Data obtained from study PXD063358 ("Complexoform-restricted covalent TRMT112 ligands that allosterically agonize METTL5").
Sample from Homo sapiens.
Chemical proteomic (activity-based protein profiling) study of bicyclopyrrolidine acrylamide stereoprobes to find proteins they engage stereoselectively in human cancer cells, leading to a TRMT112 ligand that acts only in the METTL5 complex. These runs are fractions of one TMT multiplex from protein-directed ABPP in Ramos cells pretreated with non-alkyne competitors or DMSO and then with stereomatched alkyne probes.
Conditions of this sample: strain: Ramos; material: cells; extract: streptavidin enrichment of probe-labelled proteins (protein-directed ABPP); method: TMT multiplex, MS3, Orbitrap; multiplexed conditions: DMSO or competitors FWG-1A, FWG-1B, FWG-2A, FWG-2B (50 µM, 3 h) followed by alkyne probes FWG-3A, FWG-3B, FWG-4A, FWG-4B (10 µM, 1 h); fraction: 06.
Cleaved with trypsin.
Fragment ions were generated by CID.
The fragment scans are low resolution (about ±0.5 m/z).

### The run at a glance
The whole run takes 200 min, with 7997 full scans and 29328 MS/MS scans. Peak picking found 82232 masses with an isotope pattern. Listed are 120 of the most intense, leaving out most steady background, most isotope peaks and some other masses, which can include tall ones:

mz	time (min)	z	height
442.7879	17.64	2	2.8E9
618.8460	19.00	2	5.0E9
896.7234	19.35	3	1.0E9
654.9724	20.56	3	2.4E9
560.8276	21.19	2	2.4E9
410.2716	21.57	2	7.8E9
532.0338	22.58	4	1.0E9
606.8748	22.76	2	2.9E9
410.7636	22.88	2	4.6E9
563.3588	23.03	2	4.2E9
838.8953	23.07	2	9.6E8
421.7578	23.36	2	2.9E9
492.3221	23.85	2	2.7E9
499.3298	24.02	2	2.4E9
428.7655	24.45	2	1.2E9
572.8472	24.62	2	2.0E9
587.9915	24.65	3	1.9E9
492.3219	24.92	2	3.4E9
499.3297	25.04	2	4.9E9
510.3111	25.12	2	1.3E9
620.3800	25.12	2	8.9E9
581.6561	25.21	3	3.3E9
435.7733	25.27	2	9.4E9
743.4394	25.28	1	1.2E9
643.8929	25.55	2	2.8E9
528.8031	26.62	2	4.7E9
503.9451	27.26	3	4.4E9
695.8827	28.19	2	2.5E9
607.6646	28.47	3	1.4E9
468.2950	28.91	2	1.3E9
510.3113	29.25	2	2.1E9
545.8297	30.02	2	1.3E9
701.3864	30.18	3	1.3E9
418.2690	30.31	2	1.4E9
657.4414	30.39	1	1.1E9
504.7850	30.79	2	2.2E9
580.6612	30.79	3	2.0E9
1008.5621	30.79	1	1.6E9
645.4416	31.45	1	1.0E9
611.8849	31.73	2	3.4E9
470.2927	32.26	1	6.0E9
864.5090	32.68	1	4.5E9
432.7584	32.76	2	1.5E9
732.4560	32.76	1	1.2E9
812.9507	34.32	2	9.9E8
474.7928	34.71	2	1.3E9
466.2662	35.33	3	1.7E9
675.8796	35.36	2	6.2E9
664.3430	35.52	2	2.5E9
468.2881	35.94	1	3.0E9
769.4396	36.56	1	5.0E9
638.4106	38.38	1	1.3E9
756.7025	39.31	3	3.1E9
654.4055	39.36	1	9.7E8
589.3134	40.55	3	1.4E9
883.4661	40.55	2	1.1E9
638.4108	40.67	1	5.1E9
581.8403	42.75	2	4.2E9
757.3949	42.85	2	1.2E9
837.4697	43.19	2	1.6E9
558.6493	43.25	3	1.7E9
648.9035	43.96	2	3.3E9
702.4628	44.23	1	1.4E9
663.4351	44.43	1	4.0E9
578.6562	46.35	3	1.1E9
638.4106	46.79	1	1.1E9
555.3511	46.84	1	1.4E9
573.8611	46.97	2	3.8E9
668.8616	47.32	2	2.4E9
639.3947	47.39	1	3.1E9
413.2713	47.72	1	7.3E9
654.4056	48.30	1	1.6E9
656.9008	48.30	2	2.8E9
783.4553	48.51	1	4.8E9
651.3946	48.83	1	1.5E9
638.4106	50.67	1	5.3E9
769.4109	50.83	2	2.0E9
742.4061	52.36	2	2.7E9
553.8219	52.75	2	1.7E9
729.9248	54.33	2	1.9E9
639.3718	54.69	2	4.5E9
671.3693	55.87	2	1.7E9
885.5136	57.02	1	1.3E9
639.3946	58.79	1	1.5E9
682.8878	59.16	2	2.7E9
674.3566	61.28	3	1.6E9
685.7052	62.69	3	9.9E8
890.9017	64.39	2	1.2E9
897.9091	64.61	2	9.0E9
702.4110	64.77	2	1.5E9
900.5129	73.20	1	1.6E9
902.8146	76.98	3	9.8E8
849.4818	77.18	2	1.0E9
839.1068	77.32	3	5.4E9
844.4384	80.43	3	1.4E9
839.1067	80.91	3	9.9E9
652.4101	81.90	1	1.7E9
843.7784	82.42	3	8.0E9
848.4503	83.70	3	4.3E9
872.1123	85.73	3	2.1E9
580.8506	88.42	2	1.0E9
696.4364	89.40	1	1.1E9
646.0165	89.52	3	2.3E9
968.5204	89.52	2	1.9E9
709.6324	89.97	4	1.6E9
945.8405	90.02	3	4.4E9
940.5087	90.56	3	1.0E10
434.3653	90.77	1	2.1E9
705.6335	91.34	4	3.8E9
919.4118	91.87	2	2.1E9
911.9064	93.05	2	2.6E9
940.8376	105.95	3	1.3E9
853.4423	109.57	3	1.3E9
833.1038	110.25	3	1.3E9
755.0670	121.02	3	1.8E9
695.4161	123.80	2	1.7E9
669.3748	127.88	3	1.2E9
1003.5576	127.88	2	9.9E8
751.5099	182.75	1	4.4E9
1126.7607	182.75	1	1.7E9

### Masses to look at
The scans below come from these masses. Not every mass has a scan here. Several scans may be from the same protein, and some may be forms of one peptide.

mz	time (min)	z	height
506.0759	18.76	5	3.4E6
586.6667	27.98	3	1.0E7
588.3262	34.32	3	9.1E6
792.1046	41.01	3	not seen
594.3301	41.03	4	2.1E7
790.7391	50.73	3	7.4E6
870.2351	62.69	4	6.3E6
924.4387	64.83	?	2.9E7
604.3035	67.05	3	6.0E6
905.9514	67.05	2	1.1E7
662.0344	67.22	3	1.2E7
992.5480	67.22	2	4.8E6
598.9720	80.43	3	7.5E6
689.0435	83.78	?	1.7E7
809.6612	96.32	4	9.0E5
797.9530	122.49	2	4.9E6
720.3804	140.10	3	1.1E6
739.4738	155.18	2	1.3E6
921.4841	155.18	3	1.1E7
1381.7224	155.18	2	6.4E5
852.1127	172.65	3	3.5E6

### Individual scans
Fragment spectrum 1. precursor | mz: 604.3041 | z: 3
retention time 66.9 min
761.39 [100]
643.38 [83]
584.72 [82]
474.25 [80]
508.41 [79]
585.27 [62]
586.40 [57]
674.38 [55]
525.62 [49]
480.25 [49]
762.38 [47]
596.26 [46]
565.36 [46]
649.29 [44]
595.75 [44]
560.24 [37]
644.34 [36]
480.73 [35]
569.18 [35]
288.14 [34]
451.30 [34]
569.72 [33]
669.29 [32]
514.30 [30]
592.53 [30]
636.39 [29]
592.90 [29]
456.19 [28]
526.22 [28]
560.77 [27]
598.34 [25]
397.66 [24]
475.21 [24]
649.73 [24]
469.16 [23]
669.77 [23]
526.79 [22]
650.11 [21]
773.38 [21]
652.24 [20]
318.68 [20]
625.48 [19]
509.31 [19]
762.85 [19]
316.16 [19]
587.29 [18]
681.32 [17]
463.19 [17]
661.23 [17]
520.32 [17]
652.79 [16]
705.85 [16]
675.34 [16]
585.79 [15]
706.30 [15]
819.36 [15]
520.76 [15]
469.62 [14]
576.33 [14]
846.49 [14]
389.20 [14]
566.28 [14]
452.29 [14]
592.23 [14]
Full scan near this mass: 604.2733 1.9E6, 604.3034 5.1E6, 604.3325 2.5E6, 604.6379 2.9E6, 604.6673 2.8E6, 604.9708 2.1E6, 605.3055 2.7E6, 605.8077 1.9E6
Hits:
1. [TMTpro]-M[Oxidation]LPDC[Carbamidomethyl]LSAEGELR | 99%
From: Mitochondrial coenzyme A diphosphatase NUDT8 (NUDT8, Q8WV74)
Identified fragments:
ion	m/z
y2	288.14
y4	474.25
y4 M+1	475.21
b2	565.36
b2 M+1	566.28
b7^2	569.18
prec-H2O^3	598.34
b9^2	669.29
y6	674.38
y6 M+1	675.34
y7	761.39

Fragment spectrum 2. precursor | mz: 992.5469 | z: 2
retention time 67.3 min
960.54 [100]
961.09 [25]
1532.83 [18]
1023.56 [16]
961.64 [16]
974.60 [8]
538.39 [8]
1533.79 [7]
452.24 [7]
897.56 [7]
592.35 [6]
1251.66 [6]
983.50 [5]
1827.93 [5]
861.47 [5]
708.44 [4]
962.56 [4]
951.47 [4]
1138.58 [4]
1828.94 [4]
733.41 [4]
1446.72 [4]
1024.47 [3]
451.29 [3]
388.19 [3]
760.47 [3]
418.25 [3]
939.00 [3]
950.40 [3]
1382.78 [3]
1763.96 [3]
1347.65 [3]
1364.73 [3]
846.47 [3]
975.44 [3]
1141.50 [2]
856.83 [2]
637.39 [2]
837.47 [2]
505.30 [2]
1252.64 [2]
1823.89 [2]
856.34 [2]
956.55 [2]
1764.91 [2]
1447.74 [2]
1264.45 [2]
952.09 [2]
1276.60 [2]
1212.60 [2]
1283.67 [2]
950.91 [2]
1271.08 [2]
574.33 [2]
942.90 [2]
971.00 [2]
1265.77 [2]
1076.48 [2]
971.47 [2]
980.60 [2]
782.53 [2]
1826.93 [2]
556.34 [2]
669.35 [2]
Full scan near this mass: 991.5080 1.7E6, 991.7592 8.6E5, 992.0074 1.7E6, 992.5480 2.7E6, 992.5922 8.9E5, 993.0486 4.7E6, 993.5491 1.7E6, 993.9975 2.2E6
Hits:
1. [TMTpro]-M[Oxidation]PAILDGEEAVSK[TMTpro] | 99%
From: Abasic site processing protein HMCES (HMCES, Q96FZ2)
Identified fragments:
ion	m/z
y1	451.29
b1	452.24
y2	538.39
a3	592.35
y3	637.39
y4	708.44
b4	733.41
y5	837.47
b5	846.47
prec-H2O^2	983.50
y7	1023.56
y7 M+1	1024.47
y8	1138.58
y9	1251.66
y9 M+1	1252.64
b9	1276.60
b10	1347.65
y10	1364.73
b11	1446.72
b11 M+1	1447.74
y12	1532.83
b12	1533.79

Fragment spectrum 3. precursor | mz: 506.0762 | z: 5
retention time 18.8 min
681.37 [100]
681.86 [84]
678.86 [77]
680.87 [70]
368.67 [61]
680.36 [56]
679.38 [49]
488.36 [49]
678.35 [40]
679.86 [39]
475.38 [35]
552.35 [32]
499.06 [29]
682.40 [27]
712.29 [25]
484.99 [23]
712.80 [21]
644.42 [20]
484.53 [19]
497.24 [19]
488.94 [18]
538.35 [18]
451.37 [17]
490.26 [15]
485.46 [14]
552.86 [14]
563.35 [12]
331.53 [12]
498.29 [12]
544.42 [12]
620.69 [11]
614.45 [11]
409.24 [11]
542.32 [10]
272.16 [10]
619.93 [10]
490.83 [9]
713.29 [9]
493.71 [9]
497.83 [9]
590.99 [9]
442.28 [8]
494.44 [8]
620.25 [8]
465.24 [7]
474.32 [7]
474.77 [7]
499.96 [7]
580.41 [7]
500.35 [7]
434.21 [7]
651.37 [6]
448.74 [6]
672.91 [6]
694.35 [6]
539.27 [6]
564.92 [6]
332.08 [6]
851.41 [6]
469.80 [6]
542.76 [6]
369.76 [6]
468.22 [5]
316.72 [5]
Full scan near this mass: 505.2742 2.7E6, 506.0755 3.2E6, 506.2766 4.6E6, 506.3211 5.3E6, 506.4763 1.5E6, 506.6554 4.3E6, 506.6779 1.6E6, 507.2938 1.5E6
Hits:
1. [TMTpro]-K[TMTpro]THQPSDEVGTSIEHPR | 99%
From: Ribonucleases P/MRP protein subunit POP1 (POP1, Q99575)
Identified fragments:
ion	m/z
y2	272.16
y3	409.24
y8^2	448.74
y13^3	475.38
b3^2	488.36
y4	538.35
y4 M+1	539.27
b4^2	552.35
b6^2	644.42
y5	651.37
y13^2	712.29

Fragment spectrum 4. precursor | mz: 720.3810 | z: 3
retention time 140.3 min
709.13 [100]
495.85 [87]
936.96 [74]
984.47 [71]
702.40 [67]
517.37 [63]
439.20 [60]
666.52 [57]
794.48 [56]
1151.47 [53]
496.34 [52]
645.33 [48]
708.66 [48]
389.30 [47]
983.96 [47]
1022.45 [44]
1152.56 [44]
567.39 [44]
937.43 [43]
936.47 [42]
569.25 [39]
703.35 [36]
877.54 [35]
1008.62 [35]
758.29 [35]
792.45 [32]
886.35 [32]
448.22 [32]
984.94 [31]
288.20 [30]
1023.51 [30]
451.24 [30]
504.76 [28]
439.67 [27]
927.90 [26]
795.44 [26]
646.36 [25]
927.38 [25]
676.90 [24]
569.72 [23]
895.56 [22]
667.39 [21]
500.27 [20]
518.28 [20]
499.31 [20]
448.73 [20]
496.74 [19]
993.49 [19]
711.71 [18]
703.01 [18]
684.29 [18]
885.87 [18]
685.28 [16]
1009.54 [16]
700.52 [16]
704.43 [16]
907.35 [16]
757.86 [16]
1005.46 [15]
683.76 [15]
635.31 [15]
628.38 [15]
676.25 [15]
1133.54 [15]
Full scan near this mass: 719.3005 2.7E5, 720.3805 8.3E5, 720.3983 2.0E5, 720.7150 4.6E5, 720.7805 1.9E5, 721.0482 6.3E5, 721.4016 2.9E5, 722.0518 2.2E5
Hits:
1. [TMTpro]-YVVQTLEDDFQQTLR | 99%
From: SUMO-interacting motif-containing protein 1 (SIMC1, Q8NDZ2)
Identified fragments:
ion	m/z
y2	288.20
y3	389.30
y4-H2O	499.31
y4-NH3	500.27
y4	517.37
y4 M+1	518.28
b2	567.39
b7^2	569.25
y5-NH3	628.38
y5	645.33
y5 M+1	646.36
b3	666.52
b3 M+1	667.39
b9^2	684.29
b10^2	758.29
y6	792.45
b4	794.48
b4 M+1	795.44
b12^2	886.35
b5	895.56
y7	907.35
b13^2	936.96
b14^2	993.49
y8-NH3	1005.46
b6	1008.62
b6 M+1	1009.54
y8	1022.45
y8 M+1	1023.51
y9-H2O	1133.54
y9	1151.47
y9 M+1	1152.56

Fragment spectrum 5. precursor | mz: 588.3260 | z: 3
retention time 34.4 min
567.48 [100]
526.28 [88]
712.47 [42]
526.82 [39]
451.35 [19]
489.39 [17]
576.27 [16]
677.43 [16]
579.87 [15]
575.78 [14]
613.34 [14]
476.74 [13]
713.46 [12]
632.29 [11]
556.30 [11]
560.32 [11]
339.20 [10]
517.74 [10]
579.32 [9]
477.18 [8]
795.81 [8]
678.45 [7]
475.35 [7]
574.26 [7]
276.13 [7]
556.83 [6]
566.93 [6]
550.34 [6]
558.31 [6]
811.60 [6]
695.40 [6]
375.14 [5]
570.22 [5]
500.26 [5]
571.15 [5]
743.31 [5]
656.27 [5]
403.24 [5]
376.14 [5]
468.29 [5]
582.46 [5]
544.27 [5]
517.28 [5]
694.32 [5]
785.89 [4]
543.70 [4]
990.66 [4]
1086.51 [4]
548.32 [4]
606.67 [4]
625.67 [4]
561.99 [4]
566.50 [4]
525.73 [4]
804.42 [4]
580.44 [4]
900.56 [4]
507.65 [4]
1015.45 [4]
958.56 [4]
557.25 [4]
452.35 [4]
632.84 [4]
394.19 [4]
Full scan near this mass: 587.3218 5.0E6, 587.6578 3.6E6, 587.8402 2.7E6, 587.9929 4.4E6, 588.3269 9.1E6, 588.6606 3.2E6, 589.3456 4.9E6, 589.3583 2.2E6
Hits:
1. VSQGQLVVM[Oxidation]QPEK[TMTpro] | 99%
From: Protein disulfide-isomerase A4 (PDIA4, P13667)
Identified fragments:
ion	m/z
y3^2	339.20
y4^2	403.24
y1	451.35
y1 M+1	452.35
y5^2	476.74
b5	500.26
y6-NH3^2 or y6-H2O^2	517.74
y6^2	526.28
y7^2	576.27
b6	613.34
y8^2	632.29
y3	677.43
y3 M+1	678.45
b7-NH3	695.40
b7	712.47
b7 M+1	713.46
b8	811.60
b9	958.56
b10	1086.51

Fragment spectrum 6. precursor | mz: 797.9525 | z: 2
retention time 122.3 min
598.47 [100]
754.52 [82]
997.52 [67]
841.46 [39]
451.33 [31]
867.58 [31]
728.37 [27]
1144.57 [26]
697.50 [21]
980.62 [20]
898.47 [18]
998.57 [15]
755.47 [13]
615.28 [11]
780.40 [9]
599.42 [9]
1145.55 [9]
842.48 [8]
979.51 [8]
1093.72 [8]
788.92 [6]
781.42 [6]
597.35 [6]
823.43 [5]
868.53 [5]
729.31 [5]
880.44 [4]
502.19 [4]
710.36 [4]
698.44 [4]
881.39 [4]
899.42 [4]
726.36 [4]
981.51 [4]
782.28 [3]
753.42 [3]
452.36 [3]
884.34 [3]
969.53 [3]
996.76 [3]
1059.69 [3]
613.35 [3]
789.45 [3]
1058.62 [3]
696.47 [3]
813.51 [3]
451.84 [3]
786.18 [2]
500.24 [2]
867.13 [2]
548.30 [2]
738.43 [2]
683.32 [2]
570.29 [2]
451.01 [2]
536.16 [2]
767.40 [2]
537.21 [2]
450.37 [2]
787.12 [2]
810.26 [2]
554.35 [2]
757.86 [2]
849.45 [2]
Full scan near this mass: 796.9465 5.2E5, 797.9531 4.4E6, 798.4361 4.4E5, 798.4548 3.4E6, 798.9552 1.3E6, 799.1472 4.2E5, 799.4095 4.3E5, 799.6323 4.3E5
Hits:
1. DGDDVIIIGVFK[TMTpro] | 99%
From: Protein disulfide-isomerase A4 (PDIA4, P13667)
Identified fragments:
ion	m/z
y1	451.33
b5	502.19
b6-H2O	597.35
y2	598.47
y2 M+1	599.42
b6	615.28
y3	697.50
y3 M+1	698.44
b7-H2O	710.36
b7	728.37
b7 M+1	729.31
y4	754.52
y4 M+1	755.47
b8-H2O	823.43
b8	841.46
b8 M+1	842.48
y5	867.58
y5 M+1	868.53
b9-H2O	880.44
b9	898.47
b9 M+1	899.42
a10	969.53
b10-H2O	979.51
y6	980.62
y6 M+1	981.51
b10	997.52
b10 M+1	998.57
y7	1093.72
b11	1144.57
b11 M+1	1145.55

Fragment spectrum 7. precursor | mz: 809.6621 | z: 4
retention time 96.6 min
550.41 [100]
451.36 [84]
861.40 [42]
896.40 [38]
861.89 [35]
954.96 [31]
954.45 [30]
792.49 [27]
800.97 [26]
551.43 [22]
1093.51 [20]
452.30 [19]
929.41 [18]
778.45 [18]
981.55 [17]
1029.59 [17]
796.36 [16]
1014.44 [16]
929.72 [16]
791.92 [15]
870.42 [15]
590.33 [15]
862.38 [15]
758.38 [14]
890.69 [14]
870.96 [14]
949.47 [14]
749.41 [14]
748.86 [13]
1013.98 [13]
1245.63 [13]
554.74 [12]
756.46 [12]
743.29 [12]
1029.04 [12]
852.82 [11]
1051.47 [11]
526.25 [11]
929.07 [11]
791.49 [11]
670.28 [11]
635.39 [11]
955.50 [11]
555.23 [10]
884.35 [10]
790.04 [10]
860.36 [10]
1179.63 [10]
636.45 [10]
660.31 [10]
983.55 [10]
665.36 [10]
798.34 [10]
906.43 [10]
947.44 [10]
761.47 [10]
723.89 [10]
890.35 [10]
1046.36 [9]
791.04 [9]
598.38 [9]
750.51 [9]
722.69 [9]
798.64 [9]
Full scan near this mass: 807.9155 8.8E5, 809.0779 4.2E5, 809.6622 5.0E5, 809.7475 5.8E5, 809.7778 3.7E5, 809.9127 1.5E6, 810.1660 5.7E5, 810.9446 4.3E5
Hits:
1. [TMTpro]-TVC[Carbamidomethyl]ISDAGAC[Carbamidomethyl]GETLSVTSEENSLVK[TMTpro] | 90%
From: Methyl-CpG-binding domain protein 4 (MBD4, O95243)
Identified fragments:
ion	m/z
y1	451.36
y1 M+1	452.30
y2	550.41
y2 M+1	551.43
b3	665.36
b4	778.45
b14-H2O^2	861.40
b14^2	870.42
b16-H2O^2	954.45
b17^2	1013.98
y16^2	1029.04
b7	1051.47
b9	1179.63

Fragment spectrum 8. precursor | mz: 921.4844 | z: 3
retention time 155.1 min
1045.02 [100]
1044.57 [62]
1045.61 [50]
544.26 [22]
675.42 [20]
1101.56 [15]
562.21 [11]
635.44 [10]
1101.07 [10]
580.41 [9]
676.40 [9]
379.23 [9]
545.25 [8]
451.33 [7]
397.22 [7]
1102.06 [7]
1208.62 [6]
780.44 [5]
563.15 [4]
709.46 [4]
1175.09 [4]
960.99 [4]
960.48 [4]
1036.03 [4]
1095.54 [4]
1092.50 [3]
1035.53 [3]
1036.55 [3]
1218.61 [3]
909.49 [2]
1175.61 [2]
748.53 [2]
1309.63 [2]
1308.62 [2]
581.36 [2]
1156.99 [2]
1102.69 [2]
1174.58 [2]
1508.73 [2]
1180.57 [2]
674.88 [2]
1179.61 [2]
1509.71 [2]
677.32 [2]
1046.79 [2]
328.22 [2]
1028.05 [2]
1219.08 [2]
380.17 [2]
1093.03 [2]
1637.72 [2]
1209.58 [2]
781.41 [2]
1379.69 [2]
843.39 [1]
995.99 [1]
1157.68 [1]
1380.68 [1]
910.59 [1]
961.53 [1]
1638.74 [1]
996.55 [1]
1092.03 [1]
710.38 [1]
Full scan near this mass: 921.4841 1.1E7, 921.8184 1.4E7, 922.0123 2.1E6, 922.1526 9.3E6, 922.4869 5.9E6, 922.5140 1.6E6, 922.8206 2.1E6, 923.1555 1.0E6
Hits:
1. [Acetyl]-ALTSFLPAPTQLSQDQLEAEEK[TMTpro] | 99%
From: SNW domain-containing protein 1 (SNW1, Q13573)
Identified fragments:
ion	m/z
b3	328.22
b4-H2O	397.22
y1	451.33
b5-H2O	544.26
b5-H2O M+1	545.25
b5	562.21
b5 M+1	563.15
y2	580.41
y2 M+1	581.36
b6	675.42
b6 M+1	676.40
y3	709.46
y3 M+1	710.38
y4	780.44
y4 M+1	781.41
y5	909.49
y5 M+1	910.59
y14^2	960.99
y16-H2O^2	1035.53
y16^2	1045.02
y17^2	1101.56
y19^2	1218.61

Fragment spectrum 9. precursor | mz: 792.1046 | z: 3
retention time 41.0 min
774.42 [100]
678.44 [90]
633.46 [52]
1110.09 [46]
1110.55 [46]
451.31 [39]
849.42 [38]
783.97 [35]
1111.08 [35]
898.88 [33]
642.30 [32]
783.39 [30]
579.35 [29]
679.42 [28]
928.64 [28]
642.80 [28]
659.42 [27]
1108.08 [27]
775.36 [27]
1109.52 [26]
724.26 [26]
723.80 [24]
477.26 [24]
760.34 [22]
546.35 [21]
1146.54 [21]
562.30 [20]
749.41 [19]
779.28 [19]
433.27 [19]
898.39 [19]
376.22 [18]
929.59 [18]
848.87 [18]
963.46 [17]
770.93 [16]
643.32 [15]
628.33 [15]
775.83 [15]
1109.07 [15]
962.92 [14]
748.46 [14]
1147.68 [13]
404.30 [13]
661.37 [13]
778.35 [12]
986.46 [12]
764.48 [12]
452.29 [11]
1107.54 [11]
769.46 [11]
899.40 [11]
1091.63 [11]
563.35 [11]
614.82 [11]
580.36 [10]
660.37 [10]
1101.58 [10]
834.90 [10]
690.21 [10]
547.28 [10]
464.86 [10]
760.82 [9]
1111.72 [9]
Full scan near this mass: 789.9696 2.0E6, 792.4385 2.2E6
Hits:
1. [TMTpro]-VLEENQEHYHIVQK[TMTpro] | 99%
From: Nuclear pore complex protein Nup107 (NUP107, P57740)
Identified fragments:
ion	m/z
b1	404.30
y1-H2O	433.27
y1	451.31
y1 M+1	452.29
y5^2	464.86
y6^2	546.35
y2-NH3	562.30
y2	579.35
y2 M+1	580.36
y7^2	614.82
b8-H2O^2	633.46
b8^2	642.80
y3-NH3	661.37
y3	678.44
b9^2	723.80
b10-H2O^2	783.39
b11^2	849.42
b12^2	898.88
y5	928.64
y6	1091.63
b7	1146.54
b7 M+1	1147.68

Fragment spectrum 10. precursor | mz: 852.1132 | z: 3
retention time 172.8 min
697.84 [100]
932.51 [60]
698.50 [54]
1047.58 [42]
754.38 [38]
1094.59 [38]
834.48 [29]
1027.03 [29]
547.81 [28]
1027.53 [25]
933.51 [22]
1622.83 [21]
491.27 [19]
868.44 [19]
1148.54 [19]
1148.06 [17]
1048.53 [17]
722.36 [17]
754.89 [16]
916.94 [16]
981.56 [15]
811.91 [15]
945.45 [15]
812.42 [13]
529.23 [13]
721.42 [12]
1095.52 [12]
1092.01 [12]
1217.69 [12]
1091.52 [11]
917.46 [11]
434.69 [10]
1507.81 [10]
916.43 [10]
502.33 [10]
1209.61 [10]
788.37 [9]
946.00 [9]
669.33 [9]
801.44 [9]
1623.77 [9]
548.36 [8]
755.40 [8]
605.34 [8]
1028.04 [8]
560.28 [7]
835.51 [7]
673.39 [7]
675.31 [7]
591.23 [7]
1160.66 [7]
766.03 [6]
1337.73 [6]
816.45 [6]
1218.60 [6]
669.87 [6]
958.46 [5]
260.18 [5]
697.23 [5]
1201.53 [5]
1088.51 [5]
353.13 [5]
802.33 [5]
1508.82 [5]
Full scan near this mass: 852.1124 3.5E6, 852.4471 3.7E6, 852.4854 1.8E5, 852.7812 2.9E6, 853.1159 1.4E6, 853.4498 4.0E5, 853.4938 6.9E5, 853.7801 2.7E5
Hits:
1. [TMTpro]-ESSLM[Oxidation]LLDQGLDPLGYEIQL | 99%
From: Nuclear pore complex protein Nup107 (NUP107, P57740)
Identified fragments:
ion	m/z
y2	260.18
b5^2	434.69
b6^2	491.27
y4	502.33
b7^2	547.81
b8^2	605.34
b9^2	669.33
b10^2	697.84
b4	721.42
y6	722.36
b11^2	754.38
b12^2	811.91
b5	868.44
b14^2	916.94
y8	932.51
y8 M+1	933.51
b15^2	945.45
b6	981.56
b16^2	1027.03
y9	1047.58
y9 M+1	1048.53
b17^2	1092.01
b7	1094.59
b7 M+1	1095.52
b18^2	1148.54
y10	1160.66
b8	1209.61
y11	1217.69
y11 M+1	1218.60
b9	1337.73
b11	1507.81
b11 M+1	1508.82
b12	1622.83
b12 M+1	1623.77

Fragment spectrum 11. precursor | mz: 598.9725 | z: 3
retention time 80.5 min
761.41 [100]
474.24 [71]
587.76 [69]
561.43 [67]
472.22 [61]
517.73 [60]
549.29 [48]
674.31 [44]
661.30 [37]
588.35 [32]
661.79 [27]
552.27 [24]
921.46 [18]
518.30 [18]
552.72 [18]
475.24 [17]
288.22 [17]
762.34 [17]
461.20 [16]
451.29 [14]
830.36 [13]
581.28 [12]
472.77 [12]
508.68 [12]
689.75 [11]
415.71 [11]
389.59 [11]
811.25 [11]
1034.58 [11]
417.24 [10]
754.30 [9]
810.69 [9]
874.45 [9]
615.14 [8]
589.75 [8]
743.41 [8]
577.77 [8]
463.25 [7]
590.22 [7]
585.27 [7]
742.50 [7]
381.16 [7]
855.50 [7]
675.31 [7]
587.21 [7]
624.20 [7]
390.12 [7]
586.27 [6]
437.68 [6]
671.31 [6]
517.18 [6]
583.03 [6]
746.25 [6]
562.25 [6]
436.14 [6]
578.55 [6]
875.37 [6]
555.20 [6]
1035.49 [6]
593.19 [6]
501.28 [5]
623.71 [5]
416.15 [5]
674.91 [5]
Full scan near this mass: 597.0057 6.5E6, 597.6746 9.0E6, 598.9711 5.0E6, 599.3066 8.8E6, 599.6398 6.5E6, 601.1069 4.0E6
Compared with scan 1, this peptide measures about 15.99 Da lighter. Shared peaks include scan 1's y2, y4 and y6. Shifted by that mass, divided by the ion's charge: that scan's b2 to 549.29, b7^2 to 561.43, b9^2 to 661.30.
Hits:
1. [TMTpro]-MLPDC[Carbamidomethyl]LSAEGELR | 99%
From: Mitochondrial coenzyme A diphosphatase NUDT8 (NUDT8, Q8WV74)
Identified fragments:
ion	m/z
y2	288.22
y3	417.24
b1	436.14
y8^2	437.68
b5^2	461.20
y4	474.24
y4 M+1	475.24
b6-H2O^2 or y9-H2O^2	508.68
y9^2 or b6^2	517.73
b2	549.29
b7-H2O^2	552.27
b7^2	561.43
y5-H2O	585.27
b8-H2O^2	587.76
y11^2	623.71
b9^2	661.30
y6	674.31
b10^2	689.75
b4-H2O or y7-H2O	743.41
b11^2	754.30
y7 or b4	761.41
b12^2	811.25
y8	874.45
y8 M+1	875.37
b5	921.46
b6 or y9	1034.58

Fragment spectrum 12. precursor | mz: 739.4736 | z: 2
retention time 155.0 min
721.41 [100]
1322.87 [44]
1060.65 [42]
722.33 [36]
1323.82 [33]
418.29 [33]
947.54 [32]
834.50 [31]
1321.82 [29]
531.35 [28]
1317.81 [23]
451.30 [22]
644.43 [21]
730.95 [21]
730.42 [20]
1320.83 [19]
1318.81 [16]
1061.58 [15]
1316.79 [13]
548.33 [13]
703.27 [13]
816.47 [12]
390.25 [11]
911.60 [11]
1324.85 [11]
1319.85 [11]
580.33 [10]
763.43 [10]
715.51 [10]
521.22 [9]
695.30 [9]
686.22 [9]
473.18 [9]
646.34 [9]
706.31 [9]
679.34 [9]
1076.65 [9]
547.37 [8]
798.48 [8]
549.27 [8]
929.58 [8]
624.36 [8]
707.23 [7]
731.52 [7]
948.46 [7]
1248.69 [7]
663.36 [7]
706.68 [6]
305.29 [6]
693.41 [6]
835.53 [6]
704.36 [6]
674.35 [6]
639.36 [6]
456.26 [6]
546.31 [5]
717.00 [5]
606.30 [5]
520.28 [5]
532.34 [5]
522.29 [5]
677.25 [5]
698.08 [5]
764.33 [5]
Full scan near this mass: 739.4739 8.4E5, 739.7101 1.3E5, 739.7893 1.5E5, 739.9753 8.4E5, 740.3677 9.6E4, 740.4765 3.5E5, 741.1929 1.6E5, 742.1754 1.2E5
Hits:
1. [TMTpro]-LLIATIFLNR | 99%
From: Methyl-CpG-binding domain protein 4 (MBD4, O95243)
Identified fragments:
ion	m/z
a1	390.25
b1	418.29
b2	531.35
y4	549.27
b3	644.43
b4	715.51
prec-H2O^2	730.42
y6	763.43
y6 M+1	764.33
b5-H2O	798.48
b5 or y7-H2O	816.47
y7	834.50
y7 M+1	835.53
b6-H2O	911.60
y8	947.54
y8 M+1	948.46
y9	1060.65
y9 M+1	1061.58
b7	1076.65

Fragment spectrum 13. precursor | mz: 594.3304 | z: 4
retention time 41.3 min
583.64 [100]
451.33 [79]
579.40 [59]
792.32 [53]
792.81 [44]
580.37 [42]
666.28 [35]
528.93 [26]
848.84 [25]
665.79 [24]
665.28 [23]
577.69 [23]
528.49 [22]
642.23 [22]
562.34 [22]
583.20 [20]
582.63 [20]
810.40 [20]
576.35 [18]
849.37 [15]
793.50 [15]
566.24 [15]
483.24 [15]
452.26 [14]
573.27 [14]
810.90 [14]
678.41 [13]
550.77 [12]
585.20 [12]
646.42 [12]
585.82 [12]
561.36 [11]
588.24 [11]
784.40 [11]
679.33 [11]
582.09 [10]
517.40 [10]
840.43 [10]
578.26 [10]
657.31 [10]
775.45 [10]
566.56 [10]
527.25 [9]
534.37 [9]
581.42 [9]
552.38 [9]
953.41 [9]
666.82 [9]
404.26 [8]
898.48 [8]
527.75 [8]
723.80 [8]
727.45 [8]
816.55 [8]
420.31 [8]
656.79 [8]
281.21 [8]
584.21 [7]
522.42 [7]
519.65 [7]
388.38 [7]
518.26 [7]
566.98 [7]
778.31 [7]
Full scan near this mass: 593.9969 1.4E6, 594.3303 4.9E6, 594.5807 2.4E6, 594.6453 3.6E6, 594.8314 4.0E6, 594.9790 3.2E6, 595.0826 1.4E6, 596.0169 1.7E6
Same neutral mass as scan 9, at another charge and at about the same time. Shared peaks include that scan's b1, b9^2, b12^2, y1, y2 and y3.
Hits:
1. [TMTpro]-VLEENQEHYHIVQK[TMTpro] | 99%
From: Nuclear pore complex protein Nup107 (NUP107, P57740)
Identified fragments:
ion	m/z
b4^2	388.38
b1	404.26
y1	451.33
y1 M+1	452.26
b2	517.40
y2-H2O	561.36
y2-NH3	562.34
y2	579.40
b8^2 or b13^3	642.23
b3	646.42
y3	678.41
b9^2	723.80
b4	775.45
b10^2	792.32
b11^2	848.84
b12^2	898.48

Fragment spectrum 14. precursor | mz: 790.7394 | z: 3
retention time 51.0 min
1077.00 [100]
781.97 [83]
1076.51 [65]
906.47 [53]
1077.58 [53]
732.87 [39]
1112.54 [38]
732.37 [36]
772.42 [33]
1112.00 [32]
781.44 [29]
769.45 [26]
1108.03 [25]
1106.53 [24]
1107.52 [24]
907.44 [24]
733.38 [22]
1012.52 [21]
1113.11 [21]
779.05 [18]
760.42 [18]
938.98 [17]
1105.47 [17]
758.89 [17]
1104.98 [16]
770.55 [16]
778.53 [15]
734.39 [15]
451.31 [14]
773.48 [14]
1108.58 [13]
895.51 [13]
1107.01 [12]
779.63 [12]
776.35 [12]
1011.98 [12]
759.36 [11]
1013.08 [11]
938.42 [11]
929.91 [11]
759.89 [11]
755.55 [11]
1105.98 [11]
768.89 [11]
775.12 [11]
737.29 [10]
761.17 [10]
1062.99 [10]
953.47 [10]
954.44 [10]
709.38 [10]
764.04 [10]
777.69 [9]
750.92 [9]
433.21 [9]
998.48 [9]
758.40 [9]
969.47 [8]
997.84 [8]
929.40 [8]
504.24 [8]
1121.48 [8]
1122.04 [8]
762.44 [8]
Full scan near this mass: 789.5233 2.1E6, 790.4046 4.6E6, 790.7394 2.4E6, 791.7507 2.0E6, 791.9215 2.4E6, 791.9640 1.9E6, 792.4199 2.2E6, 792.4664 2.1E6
Hits: unidentified

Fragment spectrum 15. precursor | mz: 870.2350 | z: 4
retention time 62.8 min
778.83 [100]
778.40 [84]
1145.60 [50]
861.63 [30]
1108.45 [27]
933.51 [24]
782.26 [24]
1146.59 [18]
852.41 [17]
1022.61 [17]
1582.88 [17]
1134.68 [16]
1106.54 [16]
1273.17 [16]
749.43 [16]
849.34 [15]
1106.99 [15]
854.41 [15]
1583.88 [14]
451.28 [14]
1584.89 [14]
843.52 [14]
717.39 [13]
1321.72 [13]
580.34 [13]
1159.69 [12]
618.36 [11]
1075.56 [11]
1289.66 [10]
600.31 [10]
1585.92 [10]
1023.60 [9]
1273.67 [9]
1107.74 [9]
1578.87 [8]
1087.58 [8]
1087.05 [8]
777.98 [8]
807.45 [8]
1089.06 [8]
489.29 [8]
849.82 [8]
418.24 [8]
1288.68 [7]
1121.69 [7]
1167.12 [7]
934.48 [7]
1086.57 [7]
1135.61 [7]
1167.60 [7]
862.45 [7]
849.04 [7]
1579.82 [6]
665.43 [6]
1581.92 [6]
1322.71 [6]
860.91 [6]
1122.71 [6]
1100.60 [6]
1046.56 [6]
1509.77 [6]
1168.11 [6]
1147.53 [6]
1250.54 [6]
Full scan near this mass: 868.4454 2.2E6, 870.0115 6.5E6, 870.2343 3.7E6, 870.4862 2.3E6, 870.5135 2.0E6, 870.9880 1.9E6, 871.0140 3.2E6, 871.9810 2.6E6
Hits:
1. [TMTpro]-SVEEIAPDPSEAK[TMTpro]RPEPPSTSTLK[TMTpro] | 90%
From: E3 ubiquitin-protein ligase RAD18 (RAD18, Q9NS91)
Identified fragments:
ion	m/z
y1	451.28
y3	665.43
y14^3	717.39
b4	749.43
y16^3	778.83
b16^3	782.26
y18^3	849.34
b6	933.51
b6 M+1	934.48
y14^2	1075.56
b15^2	1108.45
y8	1134.68
y8 M+1	1135.61
b8	1145.60
b8 M+1	1146.59
y16^2	1167.12
y18^2	1273.17

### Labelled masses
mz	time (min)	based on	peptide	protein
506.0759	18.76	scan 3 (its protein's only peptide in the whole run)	[TMTpro]-K[TMTpro]THQPSDEVGTSIEHPR	POP1 (rests on one peptide)
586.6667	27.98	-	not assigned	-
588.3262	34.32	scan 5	VSQGQLVVM[Oxidation]QPEK[TMTpro]	PDIA4
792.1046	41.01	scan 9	[TMTpro]-VLEENQEHYHIVQK[TMTpro]	NUP107
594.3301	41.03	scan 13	[TMTpro]-VLEENQEHYHIVQK[TMTpro]	NUP107
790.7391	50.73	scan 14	not assigned	-
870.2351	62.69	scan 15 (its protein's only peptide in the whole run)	[TMTpro]-SVEEIAPDPSEAK[TMTpro]RPEPPSTSTLK[TMTpro]	RAD18 (rests on one peptide)
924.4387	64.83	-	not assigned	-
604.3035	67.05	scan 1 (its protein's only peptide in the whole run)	[TMTpro]-M[Oxidation]LPDC[Carbamidomethyl]LSAEGELR	NUDT8 (rests on one peptide)
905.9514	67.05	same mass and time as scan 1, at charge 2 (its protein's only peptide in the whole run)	[TMTpro]-M[Oxidation]LPDC[Carbamidomethyl]LSAEGELR	NUDT8 (rests on one peptide)
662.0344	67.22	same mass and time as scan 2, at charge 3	[TMTpro]-M[Oxidation]PAILDGEEAVSK[TMTpro]	HMCES
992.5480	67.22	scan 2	[TMTpro]-M[Oxidation]PAILDGEEAVSK[TMTpro]	HMCES
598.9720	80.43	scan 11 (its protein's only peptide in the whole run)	[TMTpro]-MLPDC[Carbamidomethyl]LSAEGELR	NUDT8 (rests on one peptide)
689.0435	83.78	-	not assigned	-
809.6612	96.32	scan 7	[TMTpro]-TVC[Carbamidomethyl]ISDAGAC[Carbamidomethyl]GETLSVTSEENSLVK[TMTpro]	MBD4
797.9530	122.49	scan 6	DGDDVIIIGVFK[TMTpro]	PDIA4
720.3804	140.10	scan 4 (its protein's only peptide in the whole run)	[TMTpro]-YVVQTLEDDFQQTLR	SIMC1 (rests on one peptide)
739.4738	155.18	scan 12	[TMTpro]-LLIATIFLNR	MBD4
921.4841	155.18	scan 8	[Acetyl]-ALTSFLPAPTQLSQDQLEAEEK[TMTpro]	SNW1
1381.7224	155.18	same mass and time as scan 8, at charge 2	[Acetyl]-ALTSFLPAPTQLSQDQLEAEEK[TMTpro]	SNW1
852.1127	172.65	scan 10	[TMTpro]-ESSLM[Oxidation]LLDQGLDPLGYEIQL	NUP107

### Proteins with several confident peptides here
- Scans 5 and 6: 2 peptides of Protein disulfide-isomerase A4 (PDIA4, P13667). These scans cover residues 302-313 and 350-362 of its 645 residues.
- Scans 7 and 12: 2 peptides of Methyl-CpG-binding domain protein 4 (MBD4, O95243). These scans cover residues 287-311 and 459-468 of its 580 residues.
- Scans 9, 10 and 13: 2 peptides of Nuclear pore complex protein Nup107 (NUP107, P57740). These scans cover residues 504-517 and 906-925 of its 925 residues.